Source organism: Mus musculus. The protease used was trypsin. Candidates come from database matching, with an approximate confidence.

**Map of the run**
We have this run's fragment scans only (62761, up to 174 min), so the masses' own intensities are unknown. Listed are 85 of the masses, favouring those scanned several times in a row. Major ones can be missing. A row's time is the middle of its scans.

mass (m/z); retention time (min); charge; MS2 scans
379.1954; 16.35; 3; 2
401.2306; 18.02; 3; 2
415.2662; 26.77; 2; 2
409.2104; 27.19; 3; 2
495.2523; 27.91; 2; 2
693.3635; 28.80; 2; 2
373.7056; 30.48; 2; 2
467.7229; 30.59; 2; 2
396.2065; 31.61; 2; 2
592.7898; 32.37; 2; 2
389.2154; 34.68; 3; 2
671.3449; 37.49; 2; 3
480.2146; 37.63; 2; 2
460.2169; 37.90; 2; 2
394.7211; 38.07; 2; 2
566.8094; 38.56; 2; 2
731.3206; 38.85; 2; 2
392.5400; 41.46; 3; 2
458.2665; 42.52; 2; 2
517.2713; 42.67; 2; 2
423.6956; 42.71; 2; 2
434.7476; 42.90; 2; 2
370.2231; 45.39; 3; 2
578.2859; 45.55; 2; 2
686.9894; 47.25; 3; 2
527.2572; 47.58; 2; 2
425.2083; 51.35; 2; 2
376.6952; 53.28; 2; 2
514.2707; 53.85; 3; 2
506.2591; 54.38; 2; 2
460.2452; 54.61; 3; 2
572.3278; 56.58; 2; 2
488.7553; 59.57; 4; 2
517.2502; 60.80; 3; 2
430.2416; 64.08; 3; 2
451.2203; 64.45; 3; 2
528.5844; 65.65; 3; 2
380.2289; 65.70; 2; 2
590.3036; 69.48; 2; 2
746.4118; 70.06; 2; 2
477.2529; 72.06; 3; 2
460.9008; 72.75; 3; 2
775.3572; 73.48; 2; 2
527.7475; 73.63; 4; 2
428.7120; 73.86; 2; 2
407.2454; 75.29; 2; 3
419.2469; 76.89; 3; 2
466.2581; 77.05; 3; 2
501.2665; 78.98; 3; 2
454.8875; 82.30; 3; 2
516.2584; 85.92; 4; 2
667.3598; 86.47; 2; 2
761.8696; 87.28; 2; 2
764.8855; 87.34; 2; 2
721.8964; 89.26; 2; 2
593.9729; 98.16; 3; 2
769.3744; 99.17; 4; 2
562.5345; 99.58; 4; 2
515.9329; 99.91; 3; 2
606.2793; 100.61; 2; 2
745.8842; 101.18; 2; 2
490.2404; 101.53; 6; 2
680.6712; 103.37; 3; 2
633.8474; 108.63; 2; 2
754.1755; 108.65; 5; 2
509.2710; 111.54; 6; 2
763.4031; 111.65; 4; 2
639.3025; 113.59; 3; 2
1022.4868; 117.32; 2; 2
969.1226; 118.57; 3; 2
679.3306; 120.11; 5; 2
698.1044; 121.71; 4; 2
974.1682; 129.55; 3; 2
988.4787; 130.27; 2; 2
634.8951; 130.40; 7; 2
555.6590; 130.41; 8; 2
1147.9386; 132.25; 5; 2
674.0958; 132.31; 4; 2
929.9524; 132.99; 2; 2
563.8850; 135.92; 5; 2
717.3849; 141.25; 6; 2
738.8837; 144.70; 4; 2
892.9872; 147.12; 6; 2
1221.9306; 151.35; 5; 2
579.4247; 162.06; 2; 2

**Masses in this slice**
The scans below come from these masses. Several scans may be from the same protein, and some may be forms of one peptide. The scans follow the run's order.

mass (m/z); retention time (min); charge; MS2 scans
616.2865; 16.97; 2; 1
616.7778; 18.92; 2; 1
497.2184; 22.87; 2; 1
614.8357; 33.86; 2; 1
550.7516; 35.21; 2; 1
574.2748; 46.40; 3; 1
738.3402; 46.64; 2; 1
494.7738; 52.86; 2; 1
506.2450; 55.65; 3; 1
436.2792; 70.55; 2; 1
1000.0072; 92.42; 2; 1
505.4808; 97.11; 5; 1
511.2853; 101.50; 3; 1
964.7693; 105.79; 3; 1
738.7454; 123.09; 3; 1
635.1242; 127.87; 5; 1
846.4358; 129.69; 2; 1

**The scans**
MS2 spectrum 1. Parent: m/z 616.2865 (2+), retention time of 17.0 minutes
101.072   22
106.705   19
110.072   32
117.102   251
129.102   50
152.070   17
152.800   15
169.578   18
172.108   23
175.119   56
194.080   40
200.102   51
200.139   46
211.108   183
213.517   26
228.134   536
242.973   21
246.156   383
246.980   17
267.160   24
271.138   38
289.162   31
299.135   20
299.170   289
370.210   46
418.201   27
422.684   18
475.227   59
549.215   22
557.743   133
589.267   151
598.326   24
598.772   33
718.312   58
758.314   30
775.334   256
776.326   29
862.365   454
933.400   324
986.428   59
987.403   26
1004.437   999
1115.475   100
Assignment: VQAASGENGGDAR
Estimated confidence: near certain
Source protein: Oxysterol-binding protein 1 (Osbp, Q3B7Z2)
Annotation: Q immonium (101.072) | internal QA-CO (172.108) | y1+ (175.119) | internal QA (200.102) | a2+ (200.139) | b2-NH3+ (211.108) | b2+ (228.134) | y2+ (246.156) | internal QAA (271.138) | b3+ (299.170) | b4+ (370.210) | y4+ (418.201) | y9-H2O++ (422.684) | y5+ (475.227) | y12-H2O++ (557.743) | y6+ (589.267) | y7+ (718.312) | y8-NH3+ (758.314) | y8+ (775.334) | y9+ (862.365) | y10+ (933.400) | b11+ (986.428) | y11-NH3+ (987.403) | y11+ (1004.437) | y12-NH3+ (1115.475)

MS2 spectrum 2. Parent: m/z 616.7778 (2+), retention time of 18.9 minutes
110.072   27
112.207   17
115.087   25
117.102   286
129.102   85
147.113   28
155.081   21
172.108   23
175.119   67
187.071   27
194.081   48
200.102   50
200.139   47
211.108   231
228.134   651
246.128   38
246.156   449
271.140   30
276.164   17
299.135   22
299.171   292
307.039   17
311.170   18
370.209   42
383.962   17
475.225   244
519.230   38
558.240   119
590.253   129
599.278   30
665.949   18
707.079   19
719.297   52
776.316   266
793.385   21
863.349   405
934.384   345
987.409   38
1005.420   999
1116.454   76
Relative to scan 1, this peptide measures about 0.98 Da heavier. Shared peaks include that scan's b2+, b3+, b4+, y1+, y2+ and y5+. Shifted by that mass: scan 1's b11+ to 987.409, y6+ to 590.253, y7+ to 719.297, y8+ to 776.316, y9+ to 863.349.
Assignment: VQAASGEN(+0.98)GGDAR
Estimated confidence: near certain
Source protein: Oxysterol-binding protein 1 (Osbp, Q3B7Z2)
Annotation: internal QA-CO (172.108) | y1+ (175.119) | internal GE (187.071) | internal QA (200.102) | a2+ (200.139) | b2-NH3+ (211.108) | b2+ (228.134) | y2+ (246.156) | internal QAA (271.140) | b3+ (299.171) | b4+ (370.209) | y5+ (475.225) | y12-H2O++ (558.240) | y6+ (590.253) | y7+ (719.297) | y8+ (776.316) | y9+ (863.349) | y10+ (934.384) | b11+ (987.409) | y11+ (1005.420) | y12-NH3+ (1116.454)

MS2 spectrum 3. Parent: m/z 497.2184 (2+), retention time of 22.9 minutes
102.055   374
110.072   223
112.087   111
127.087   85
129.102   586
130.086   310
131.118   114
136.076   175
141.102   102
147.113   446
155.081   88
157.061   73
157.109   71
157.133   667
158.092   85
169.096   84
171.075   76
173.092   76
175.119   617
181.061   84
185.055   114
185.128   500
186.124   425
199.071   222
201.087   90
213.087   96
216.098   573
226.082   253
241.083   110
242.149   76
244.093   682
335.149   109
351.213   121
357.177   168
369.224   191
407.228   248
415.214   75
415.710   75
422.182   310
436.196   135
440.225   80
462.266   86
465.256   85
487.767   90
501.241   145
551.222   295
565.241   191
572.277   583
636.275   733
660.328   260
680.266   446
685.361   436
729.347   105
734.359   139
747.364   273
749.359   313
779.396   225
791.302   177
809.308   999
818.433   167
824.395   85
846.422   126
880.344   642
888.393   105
Assignment: LAEEESC(+57.02)R
Estimated confidence: near certain
Source protein: Golgi apparatus protein 1 (Glg1, Q61543)
Annotation: E immonium (102.055) | R-NH3 immonium (112.087) | y1-H2O+ (157.109) | a2+ (157.133) | y1-NH3+ (158.092) | y1+ (175.119) | b2+ (185.128) | y2+ (335.149) | y3+ (422.182) | y4+ (551.222) | y5+ (680.266) | y6-H2O+ (791.302) | y6+ (809.308) | y7+ (880.344)

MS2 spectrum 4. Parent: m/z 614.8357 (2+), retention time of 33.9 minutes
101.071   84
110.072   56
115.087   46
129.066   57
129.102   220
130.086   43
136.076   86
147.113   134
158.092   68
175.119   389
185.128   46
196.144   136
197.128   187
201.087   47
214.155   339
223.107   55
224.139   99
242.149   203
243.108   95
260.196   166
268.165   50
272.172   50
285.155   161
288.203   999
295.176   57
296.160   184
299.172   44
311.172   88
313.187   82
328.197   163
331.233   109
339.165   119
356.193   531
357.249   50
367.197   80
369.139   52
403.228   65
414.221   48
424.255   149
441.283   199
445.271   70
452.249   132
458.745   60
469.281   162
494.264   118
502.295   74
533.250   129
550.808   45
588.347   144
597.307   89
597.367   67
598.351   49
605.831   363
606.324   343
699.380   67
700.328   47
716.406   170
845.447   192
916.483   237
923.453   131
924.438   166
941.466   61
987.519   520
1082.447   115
Assignment: QLAAEQGKDIR
Estimated confidence: near certain
Source protein: Electron transfer flavoprotein-ubiquinone oxidoreductase, mitochondrial (Etfdh, Q921G7)
Annotation: a1+ (101.071) | y1-NH3+ (158.092) | y1+ (175.119) | internal LA (185.128) | internal AE (201.087) | a2+ (214.155) | b2-H2O+ (224.139) | b2+ (242.149) | y2+ (288.203) | b3-H2O+ (295.176) | b3-NH3+ (296.160) | b3+ (313.187) | b4-NH3+ (367.197) | y3+ (403.228) | y7-H2O++ (414.221) | y8++ (458.745) | y9++ (494.264) | y10++ (550.808) | y5+ (588.347) | prec-H2O++ (605.831) | prec-NH3++ (606.324) | y6-NH3+ (699.380) | y6+ (716.406) | y7+ (845.447) | y8+ (916.483) | b9-H2O+ (923.453) | b9-NH3+ (924.438) | b9+ (941.466) | y9+ (987.519)

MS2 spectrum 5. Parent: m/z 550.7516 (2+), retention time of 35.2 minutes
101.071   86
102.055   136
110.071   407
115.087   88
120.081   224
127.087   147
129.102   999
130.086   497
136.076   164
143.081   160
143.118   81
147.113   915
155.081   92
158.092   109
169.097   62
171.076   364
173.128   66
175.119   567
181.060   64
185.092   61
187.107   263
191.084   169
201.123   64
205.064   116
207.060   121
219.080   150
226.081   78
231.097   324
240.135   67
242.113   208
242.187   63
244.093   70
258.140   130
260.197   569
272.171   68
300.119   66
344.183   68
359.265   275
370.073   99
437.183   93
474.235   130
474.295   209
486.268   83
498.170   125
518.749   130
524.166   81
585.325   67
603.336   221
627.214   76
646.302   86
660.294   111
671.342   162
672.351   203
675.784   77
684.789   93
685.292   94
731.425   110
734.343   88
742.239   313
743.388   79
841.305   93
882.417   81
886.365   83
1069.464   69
Assignment: M(+15.99)AC(+47.98)KEDVLK
Estimated confidence: very likely
Source protein: Golgi apparatus protein 1 (Glg1, Q61543)
Annotation: E immonium (102.055) | y1-H2O+ (129.102) | y1-NH3+ (130.086) | y1+ (147.113) | b2-CH4SO+ (155.081) | a2+ (191.084) | b2+ (219.080) | y2-H2O+ (242.187) | y2+ (260.197) | y3+ (359.265) | b3+ (370.073) | y4+ (474.295) | b4+ (498.170) | prec-CH4SO++ (518.749) | internal C(+47.98)KED (524.166) | y5-H2O+ (585.325) | y5+ (603.336) | b5+ (627.214) | y6+ (731.425) | b6+ (742.239) | b7+ (841.305) | y7+ (882.417)

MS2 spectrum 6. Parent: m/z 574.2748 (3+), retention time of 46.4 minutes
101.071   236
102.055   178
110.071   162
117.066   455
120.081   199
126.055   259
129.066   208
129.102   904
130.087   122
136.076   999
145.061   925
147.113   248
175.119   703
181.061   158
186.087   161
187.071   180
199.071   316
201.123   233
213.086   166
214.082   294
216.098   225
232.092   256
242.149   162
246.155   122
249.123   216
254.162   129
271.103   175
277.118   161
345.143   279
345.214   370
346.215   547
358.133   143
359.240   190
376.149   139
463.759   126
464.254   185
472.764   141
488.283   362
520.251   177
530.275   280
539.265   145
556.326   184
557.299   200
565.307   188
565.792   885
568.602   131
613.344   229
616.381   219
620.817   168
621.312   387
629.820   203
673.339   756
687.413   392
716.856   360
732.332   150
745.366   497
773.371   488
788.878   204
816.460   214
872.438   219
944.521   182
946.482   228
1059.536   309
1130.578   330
Assignment: SGSGSSQADQEAKELAR
Estimated confidence: near certain
Source protein: Ubiquitin-conjugating enzyme E2 J1 (Ube2j1, Q9JJZ4)
Annotation: Q immonium (101.071) | E immonium (102.055) | a2+ (117.066) | b2+ (145.061) | y1+ (175.119) | internal AD (187.071) | b3-H2O+ (214.082) | internal SQ (216.098) | b3+ (232.092) | y2+ (246.155) | b4-H2O+ (271.103) | b5-H2O+ (358.133) | y3+ (359.240) | b5+ (376.149) | y8-H2O++ (463.759) | y8-NH3++ (464.254) | y8++ (472.764) | y4+ (488.283) | y9++ (530.275) | y10++ (565.792) | prec-NH3+++ (568.602) | y5+ (616.381) | y11-H2O++ (620.817) | y11-NH3++ (621.312) | y11++ (629.820) | y12++ (673.339) | y6+ (687.413) | y13++ (716.856) | y14++ (745.366) | y15++ (788.878) | y7+ (816.460) | y8+ (944.521) | y9+ (1059.536) | y10+ (1130.578)

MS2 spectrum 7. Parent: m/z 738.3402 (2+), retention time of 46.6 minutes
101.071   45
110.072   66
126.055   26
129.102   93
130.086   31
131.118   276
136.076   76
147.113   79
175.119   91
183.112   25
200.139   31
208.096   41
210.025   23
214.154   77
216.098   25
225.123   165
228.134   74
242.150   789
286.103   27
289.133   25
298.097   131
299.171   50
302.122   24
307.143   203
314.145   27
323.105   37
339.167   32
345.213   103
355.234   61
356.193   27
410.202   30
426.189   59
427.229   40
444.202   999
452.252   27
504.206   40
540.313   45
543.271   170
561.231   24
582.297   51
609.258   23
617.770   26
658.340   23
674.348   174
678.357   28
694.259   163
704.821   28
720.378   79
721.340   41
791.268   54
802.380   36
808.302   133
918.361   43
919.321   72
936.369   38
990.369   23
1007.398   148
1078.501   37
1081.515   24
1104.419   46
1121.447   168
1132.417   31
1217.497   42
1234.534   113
Assignment: LQINAQNC(+47.98)VHC(+57.02)K
Estimated confidence: very likely
Source protein: Electron transfer flavoprotein-ubiquinone oxidoreductase, mitochondrial (Etfdh, Q921G7)
Annotation: Q immonium (101.071) | H immonium (110.072) | y1-H2O+ (129.102) | y1-NH3+ (130.086) | y1+ (147.113) | internal IN-CO (200.139) | a2+ (214.154) | b2-NH3+ (225.123) | internal IN (228.134) | b2+ (242.150) | y2-H2O+ (289.133) | internal HC(+57.02) (298.097) | internal INA (299.171) | y2+ (307.143) | internal NAQ (314.145) | b3+ (355.234) | internal QIN (356.193) | y3-H2O+ (426.189) | internal QINA (427.229) | y3+ (444.202) | b4-NH3+ (452.252) | y8++ (504.206) | b5+ (540.313) | y4+ (543.271) | y9++ (561.231) | y10-NH3++ (609.258) | y10++ (617.770) | y5+ (694.259) | y6-NH3+ (791.268) | y6+ (808.302) | y7+ (936.369) | y8-NH3+ (990.369) | y8+ (1007.398) | y9-NH3+ (1104.419) | y9+ (1121.447) | y10-NH3+ (1217.497) | y10+ (1234.534)

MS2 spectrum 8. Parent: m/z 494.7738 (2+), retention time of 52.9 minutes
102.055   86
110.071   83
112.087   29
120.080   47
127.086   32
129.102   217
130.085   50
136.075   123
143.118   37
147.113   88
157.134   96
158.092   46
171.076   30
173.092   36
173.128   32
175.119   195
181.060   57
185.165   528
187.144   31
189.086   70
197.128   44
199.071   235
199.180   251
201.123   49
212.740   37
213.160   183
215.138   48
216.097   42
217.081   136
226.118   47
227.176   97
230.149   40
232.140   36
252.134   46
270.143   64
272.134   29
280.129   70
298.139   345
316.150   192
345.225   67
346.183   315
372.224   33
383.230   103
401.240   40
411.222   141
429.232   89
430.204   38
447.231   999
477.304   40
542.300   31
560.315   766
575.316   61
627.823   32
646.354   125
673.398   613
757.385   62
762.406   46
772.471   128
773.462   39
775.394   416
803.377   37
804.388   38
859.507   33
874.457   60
Assignment: ESVLITGGGR
Estimated confidence: near certain
Source protein: Short-chain dehydrogenase/reductase 3 (Dhrs3, O88876)
Annotation: a1+ (102.055) | R-NH3 immonium (112.087) | y1-NH3+ (158.092) | y1+ (175.119) | internal VL-CO (185.165) | internal IT-CO (187.144) | a2+ (189.086) | internal IT-H2O (197.128) | b2-H2O+ (199.071) | internal LI-CO (199.180) | internal VL (213.160) | internal IT (215.138) | internal TGG (216.097) | b2+ (217.081) | internal LI (227.176) | y2+ (232.140) | y3-NH3+ (272.134) | b3-H2O+ (298.139) | b3+ (316.150) | y4+ (346.183) | a4+ (401.240) | b4-H2O+ (411.222) | b4+ (429.232) | y5-NH3+ (430.204) | y5+ (447.231) | y6-H2O+ (542.300) | y6+ (560.315) | y7+ (673.398) | y8+ (772.471) | y9+ (859.507)

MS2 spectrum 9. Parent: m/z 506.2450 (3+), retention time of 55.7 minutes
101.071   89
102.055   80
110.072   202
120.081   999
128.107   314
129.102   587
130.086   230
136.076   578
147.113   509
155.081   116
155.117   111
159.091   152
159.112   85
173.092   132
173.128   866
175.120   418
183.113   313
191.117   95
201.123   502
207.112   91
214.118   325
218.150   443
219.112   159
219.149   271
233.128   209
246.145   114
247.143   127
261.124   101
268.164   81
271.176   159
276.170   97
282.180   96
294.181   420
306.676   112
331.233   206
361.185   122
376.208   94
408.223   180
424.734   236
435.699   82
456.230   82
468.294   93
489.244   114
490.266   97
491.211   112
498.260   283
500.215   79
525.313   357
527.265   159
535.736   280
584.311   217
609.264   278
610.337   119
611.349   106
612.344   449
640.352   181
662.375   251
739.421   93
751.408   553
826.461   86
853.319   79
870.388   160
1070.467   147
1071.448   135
Assignment: VTVFAEGC(+47.98)HGHLAK
Estimated confidence: very likely
Source protein: Electron transfer flavoprotein-ubiquinone oxidoreductase, mitochondrial (Etfdh, Q921G7)
Annotation: E immonium (102.055) | H immonium (110.072) | F immonium (120.081) | y1-H2O+ (129.102) | y1-NH3+ (130.086) | y1+ (147.113) | a2+ (173.128) | b2-H2O+ (183.113) | internal FA-CO (191.117) | b2+ (201.123) | y2+ (218.150) | internal FA (219.112) | internal VF-CO (219.149) | internal VF (247.143) | b3-H2O+ (282.180) | y3+ (331.233) | y8++ (435.699) | y4+ (468.294) | y9-H2O++ (491.211) | y9++ (500.215) | y5+ (525.313) | y10++ (535.736) | y11++ (609.264) | y6+ (662.375) | y8+ (870.388) | y10+ (1070.467)

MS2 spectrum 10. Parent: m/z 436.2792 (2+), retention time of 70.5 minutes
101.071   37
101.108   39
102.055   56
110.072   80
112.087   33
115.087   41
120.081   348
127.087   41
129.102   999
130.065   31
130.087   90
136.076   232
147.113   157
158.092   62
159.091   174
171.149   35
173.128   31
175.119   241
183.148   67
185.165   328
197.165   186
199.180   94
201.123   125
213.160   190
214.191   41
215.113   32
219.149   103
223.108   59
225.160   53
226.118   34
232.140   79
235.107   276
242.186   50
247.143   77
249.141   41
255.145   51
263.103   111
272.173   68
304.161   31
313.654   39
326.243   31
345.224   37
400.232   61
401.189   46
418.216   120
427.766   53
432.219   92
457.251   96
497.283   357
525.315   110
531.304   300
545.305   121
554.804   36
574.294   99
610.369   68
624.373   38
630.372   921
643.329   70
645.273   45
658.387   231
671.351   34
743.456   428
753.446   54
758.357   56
Assignment: KIVLWGR
Estimated confidence: near certain
Source protein: Short-chain dehydrogenase/reductase 3 (Dhrs3, O88876)
Annotation: a1+ (101.108) | R-NH3 immonium (112.087) | y1-NH3+ (158.092) | W immonium (159.091) | y1+ (175.119) | a2+ (214.191) | y2-NH3+ (215.113) | b2-NH3+ (225.160) | y2+ (232.140) | b2+ (242.186) | internal IVL (326.243) | y3-NH3+ (401.189) | y3+ (418.216) | prec-NH3++ (427.766) | y4+ (531.304) | y5+ (630.372) | y6+ (743.456)

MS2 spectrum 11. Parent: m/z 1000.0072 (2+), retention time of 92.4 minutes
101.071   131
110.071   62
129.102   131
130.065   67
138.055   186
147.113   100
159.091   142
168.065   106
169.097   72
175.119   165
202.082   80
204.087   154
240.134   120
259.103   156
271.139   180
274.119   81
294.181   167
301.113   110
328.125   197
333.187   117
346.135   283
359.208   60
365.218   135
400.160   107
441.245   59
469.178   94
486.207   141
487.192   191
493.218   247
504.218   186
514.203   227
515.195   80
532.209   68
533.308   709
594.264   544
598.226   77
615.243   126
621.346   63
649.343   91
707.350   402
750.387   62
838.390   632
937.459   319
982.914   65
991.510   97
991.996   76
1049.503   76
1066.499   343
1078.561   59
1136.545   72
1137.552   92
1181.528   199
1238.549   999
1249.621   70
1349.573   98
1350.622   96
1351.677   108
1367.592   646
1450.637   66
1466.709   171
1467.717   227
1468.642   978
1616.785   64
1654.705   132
Assignment: AAQIGAHTLSGAC(+57.02)LDPAAFK
Estimated confidence: near certain
Source protein: Electron transfer flavoprotein-ubiquinone oxidoreductase, mitochondrial (Etfdh, Q921G7)
Annotation: Q immonium (101.071) | H immonium (110.071) | y1-H2O+ (129.102) | y1+ (147.113) | b3+ (271.139) | y2+ (294.181) | y3+ (365.218) | b5+ (441.245) | y5+ (533.308) | a7+ (621.346) | b7+ (649.343) | b8+ (750.387) | y10+ (1049.503) | b12+ (1078.561) | y11+ (1136.545) | y11+ 13C (1137.552) | y12+ (1249.621) | b14+ (1351.677) | b15+ (1466.709) | b15+ 13C (1467.717) | b17-H2O+ (1616.785)
Apparently also in the isolation window: SGNSWTEGDEVMLTC(+57.02)SAR/2 at m/z 1000.43, with y1+ (175.119) | b3+ (259.103) | y3+ (333.187) | b4+ (346.135) | y4+ (493.218) | y5+ (594.264) | y6+ (707.350) | y7+ (838.390) | y8+ (937.459) | y9+ (1066.499) | y10+ (1181.528) | y11+ (1238.549) | y12+ (1367.592) | y13+ (1468.642)

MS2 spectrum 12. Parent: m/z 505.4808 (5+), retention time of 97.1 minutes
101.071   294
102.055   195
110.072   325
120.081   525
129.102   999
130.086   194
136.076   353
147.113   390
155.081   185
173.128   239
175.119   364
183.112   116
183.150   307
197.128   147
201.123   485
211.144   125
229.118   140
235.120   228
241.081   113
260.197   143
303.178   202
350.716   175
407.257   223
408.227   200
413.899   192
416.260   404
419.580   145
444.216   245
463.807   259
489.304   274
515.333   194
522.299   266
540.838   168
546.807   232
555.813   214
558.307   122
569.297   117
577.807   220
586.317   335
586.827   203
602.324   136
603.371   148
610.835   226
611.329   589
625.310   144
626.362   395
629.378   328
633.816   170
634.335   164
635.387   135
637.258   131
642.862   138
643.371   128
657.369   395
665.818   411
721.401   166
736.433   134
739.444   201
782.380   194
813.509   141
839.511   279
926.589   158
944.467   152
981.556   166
Assignment: HRIPVPILPGLPM(+15.99)NNHGNYIVR
Estimated confidence: very likely
Source protein: Electron transfer flavoprotein-ubiquinone oxidoreductase, mitochondrial (Etfdh, Q921G7)
Annotation: H immonium (110.072) | Y immonium (136.076) | y1+ (175.119) | b6++ (350.716) | b3+ (407.257) | y11+++ (444.216) | b8++ (463.807) | b10++ (540.838) | b5+ (603.371) | y11-CH4SO++ (633.816) | y11++ (665.818) | y6+ (721.401) | b7+ (813.509) | b8+ (926.589)

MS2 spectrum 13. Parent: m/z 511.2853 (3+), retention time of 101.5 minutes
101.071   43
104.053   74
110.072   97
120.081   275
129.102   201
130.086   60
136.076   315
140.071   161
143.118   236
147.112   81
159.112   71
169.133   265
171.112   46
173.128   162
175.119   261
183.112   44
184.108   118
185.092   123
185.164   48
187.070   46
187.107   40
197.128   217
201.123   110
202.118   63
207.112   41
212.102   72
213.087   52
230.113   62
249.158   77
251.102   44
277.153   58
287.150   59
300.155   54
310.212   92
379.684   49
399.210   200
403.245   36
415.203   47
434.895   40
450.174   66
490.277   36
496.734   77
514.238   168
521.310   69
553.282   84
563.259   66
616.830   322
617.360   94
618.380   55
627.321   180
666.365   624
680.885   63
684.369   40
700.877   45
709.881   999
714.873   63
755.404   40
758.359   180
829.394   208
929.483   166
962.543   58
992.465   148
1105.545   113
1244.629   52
Assignment: LSVFRPGVLLC(+57.02)DR
Estimated confidence: near certain
Source protein: Protein HTATIP2 (Htatip2, Q9Z2G9)
Annotation: F immonium (120.081) | a2+ (173.128) | y1+ (175.119) | b2-H2O+ (183.112) | b2+ (201.123) | internal VFR (403.245) | y3+ (450.174) | internal SVFR (490.277) | y4+ (563.259) | y10++ (616.830) | y11++ (666.365) | y12-H2O++ (700.877) | y12++ (709.881) | y8+ (929.483)
Apparently also in the isolation window: QTPVLYAMLDHSR/3 at m/z 510.93, with b2+ (230.113) | y3+ (399.210) | y4+ (514.238) | y5+ (627.321) | y6+ (758.359) | y7+ (829.394) | y8+ (992.465) | y9+ (1105.545)

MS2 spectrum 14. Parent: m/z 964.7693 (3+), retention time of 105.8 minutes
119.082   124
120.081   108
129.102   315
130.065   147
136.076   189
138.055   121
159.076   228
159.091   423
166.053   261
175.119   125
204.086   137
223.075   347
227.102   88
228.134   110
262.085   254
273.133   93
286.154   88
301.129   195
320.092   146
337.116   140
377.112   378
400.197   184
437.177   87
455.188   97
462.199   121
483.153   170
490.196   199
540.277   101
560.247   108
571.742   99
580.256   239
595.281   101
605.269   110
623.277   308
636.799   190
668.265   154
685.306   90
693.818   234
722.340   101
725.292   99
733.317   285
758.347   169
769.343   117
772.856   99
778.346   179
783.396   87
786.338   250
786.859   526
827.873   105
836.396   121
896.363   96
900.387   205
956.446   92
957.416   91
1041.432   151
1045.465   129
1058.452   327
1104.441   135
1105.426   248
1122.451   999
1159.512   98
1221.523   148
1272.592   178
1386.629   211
Assignment: TC(+57.02)DIKDPSQNINWVVPEGGGGPAYNGM(+15.99)
Estimated confidence: near certain
Source protein: Electron transfer flavoprotein-ubiquinone oxidoreductase, mitochondrial (Etfdh, Q921G7)
Annotation: Y immonium (136.076) | y2-CH4SO+ (159.076) | W immonium (159.091) | y1+ (166.053) | y2+ (223.075) | internal PE (227.102) | internal NI (228.134) | b2+ (262.085) | internal NW-CO (273.133) | internal WV (286.154) | internal NW (301.129) | y3-NH3+ (320.092) | y3+ (337.116) | b3+ (377.112) | internal NWV (400.197) | internal PEGGGG (455.188) | a4+ (462.199) | y4-NH3+ (483.153) | b4+ (490.196) | internal PSQNI (540.277) | b10-NH3++ (571.742) | b10++ (580.256) | b11++ (636.799) | y6+ (668.265) | b12-NH3++ (685.306) | b12++ (693.818) | y7+ (725.292) | b6+ (733.317) | b13-NH3++ (778.346) | b13++ (786.859) | b14-NH3++ (827.873) | b14++ (836.396) | y10+ (896.363) | b8-NH3+ (900.387) | b9+ (1045.465) | y12-CH4SO+ (1058.452) | y12-H2O+ (1104.441) | y12-NH3+ (1105.426) | y12+ (1122.451) | b10+ (1159.512) | y13+ (1221.523) | b11+ (1272.592) | b12+ (1386.629)

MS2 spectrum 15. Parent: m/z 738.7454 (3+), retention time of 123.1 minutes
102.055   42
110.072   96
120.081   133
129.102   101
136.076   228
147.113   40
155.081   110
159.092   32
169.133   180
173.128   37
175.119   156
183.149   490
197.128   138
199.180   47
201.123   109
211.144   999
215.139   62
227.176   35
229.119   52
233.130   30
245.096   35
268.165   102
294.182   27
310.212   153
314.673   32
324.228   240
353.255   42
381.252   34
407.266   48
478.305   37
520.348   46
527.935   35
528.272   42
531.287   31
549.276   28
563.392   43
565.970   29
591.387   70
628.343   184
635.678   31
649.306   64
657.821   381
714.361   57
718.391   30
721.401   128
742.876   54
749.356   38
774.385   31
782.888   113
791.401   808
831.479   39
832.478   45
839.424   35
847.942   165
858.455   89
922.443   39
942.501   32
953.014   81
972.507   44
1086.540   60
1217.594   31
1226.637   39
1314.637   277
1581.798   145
Assignment: IPVPILPGLPMNNHGNYIVR
Estimated confidence: near certain
Source protein: Electron transfer flavoprotein-ubiquinone oxidoreductase, mitochondrial (Etfdh, Q921G7)
Annotation: H immonium (110.072) | Y immonium (136.076) | internal PG (155.081) | internal PV-CO (169.133) | y1+ (175.119) | a2+ (183.149) | internal PV (197.128) | internal IL-CO (199.180) | b2+ (211.144) | internal IL (227.176) | internal LPG (268.165) | internal PVP (294.182) | b3+ (310.212) | internal PIL (324.228) | internal ILPG (381.252) | b4+ (407.266) | internal PILPG (478.305) | b5+ (520.348) | internal PILPGL (591.387) | y17+++ (635.678) | y11-NH3++ (649.306) | y11++ (657.821) | y12++ (714.361) | y6+ (721.401) | y13++ (742.876) | y14-NH3++ (782.888) | y14++ (791.401) | y15-NH3++ (839.424) | y15++ (847.942) | y7+ (858.455) | y17++ (953.014) | y8+ (972.507) | y9+ (1086.540) | y10+ (1217.594) | y11+ (1314.637) | y14+ (1581.798)

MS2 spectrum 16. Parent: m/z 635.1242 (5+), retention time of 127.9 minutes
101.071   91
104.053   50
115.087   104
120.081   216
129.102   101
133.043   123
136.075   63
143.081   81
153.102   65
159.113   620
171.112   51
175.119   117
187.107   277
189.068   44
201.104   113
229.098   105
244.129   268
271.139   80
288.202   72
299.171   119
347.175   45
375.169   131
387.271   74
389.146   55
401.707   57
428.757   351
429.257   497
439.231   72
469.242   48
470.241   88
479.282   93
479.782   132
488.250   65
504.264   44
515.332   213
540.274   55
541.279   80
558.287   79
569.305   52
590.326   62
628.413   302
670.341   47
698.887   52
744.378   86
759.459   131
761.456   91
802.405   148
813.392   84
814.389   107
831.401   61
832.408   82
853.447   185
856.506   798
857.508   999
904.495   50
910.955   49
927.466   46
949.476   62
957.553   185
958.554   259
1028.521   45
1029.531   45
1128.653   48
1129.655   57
Assignment: AAQIGAHTLSGAC(+57.02)LDPAAFKELFPDWKEK
Estimated confidence: very likely
Source protein: Electron transfer flavoprotein-ubiquinone oxidoreductase, mitochondrial (Etfdh, Q921G7)
Annotation: Q immonium (101.071) | a2+ (115.087) | F immonium (120.081) | y1-H2O+ (129.102) | C(cam) immonium (133.043) | b2+ (143.081) | b3+ (271.139) | y6++ (401.707) | b11++ (504.264) | y14+++ (569.305) | y4+ (590.326) | y6+ (802.405) | y14++ (853.447) | y15++ (910.955) | y7+ (949.476)
Apparently also in the isolation window: SVGMIAGGTGITPMLQVIR/3 at m/z 634.35, with y1+ (175.119) | b2+ (187.107) | b3+ (244.129) | y2+ (288.202) | b4+ (375.169) | y3+ (387.271) | b5+ (488.250) | y5+ (628.413) | b10+ (831.401) | y7+ (856.506) | y8+ (957.553)

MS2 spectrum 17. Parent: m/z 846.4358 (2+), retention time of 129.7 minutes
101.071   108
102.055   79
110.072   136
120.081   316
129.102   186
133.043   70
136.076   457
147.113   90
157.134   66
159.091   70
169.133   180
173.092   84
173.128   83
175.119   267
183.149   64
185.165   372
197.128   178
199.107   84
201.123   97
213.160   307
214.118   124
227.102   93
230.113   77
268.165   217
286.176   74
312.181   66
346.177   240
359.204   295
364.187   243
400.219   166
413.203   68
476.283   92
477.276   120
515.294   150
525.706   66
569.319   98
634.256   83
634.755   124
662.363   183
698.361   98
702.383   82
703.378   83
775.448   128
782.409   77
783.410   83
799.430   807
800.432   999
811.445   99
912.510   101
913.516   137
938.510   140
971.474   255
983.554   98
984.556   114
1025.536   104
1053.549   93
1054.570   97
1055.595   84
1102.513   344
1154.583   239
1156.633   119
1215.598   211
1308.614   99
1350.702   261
Assignment: LSYLLMC(+57.02)LESAVHR
Estimated confidence: near certain
Source protein: Golgi apparatus protein 1 (Glg1, Q61543)
Annotation: E immonium (102.055) | H immonium (110.072) | C(cam) immonium (133.043) | Y immonium (136.076) | a2+ (173.128) | y1+ (175.119) | b2+ (201.123) | y2+ (312.181) | b3-H2O+ (346.177) | b3+ (364.187) | b4+ (477.276) | y5+ (569.319) | y6+ (698.361) | b6-H2O+ (703.378) | y7+ (811.445) | y8+ (971.474) | y9+ (1102.513) | y10+ (1215.598)
Apparently also in the isolation window: LVEPVTDYLFGVPSR/2 at m/z 846.45, with b2+ (213.160) | y3+ (359.204) | y5+ (515.294) | y6+ (662.363) | y7+ (775.448) | y8+ (938.510) | y10+ (1154.583) | y12+ (1350.702)

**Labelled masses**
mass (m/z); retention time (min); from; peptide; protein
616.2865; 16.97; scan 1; VQAASGENGGDAR; Osbp
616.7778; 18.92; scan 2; VQAASGEN(+0.98)GGDAR; Osbp
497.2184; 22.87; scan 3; LAEEESC(+57.02)R; Glg1
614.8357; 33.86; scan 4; QLAAEQGKDIR; Etfdh
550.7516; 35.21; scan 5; M(+15.99)AC(+47.98)KEDVLK; Glg1
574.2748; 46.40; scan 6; SGSGSSQADQEAKELAR; Ube2j1
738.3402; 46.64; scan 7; LQINAQNC(+47.98)VHC(+57.02)K; Etfdh
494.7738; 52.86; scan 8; ESVLITGGGR; Dhrs3
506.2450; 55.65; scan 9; VTVFAEGC(+47.98)HGHLAK; Etfdh
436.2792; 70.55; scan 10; KIVLWGR; Dhrs3
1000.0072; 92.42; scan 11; AAQIGAHTLSGAC(+57.02)LDPAAFK; Etfdh
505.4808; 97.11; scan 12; HRIPVPILPGLPM(+15.99)NNHGNYIVR; Etfdh
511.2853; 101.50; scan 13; LSVFRPGVLLC(+57.02)DR; Htatip2
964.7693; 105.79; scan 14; TC(+57.02)DIKDPSQNINWVVPEGGGGPAYNGM(+15.99); Etfdh
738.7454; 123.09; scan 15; IPVPILPGLPMNNHGNYIVR; Etfdh
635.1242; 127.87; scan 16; AAQIGAHTLSGAC(+57.02)LDPAAFKELFPDWKEK; Etfdh
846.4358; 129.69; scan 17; LSYLLMC(+57.02)LESAVHR; Glg1

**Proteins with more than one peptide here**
- Scans 3, 5 and 17: 3 peptides of Golgi apparatus protein 1 (Glg1, Q61543). These scans cover residues 108-115, 394-407 and 753-761 of its 1175 residues.
- Scans 4, 7, 9, 11, 12, 14, 15 and 16: 8 peptides of Electron transfer flavoprotein-ubiquinone oxidoreductase, mitochondrial (Etfdh, Q921G7). These scans cover residues 88-98, 105-133, 153-174, 240-253 and 578-616 of its 616 residues.
- Scans 8 and 10: 2 peptides of Short-chain dehydrogenase/reductase 3 (Dhrs3, O88876). These scans cover residues 39-48 and 65-71 of its 302 residues.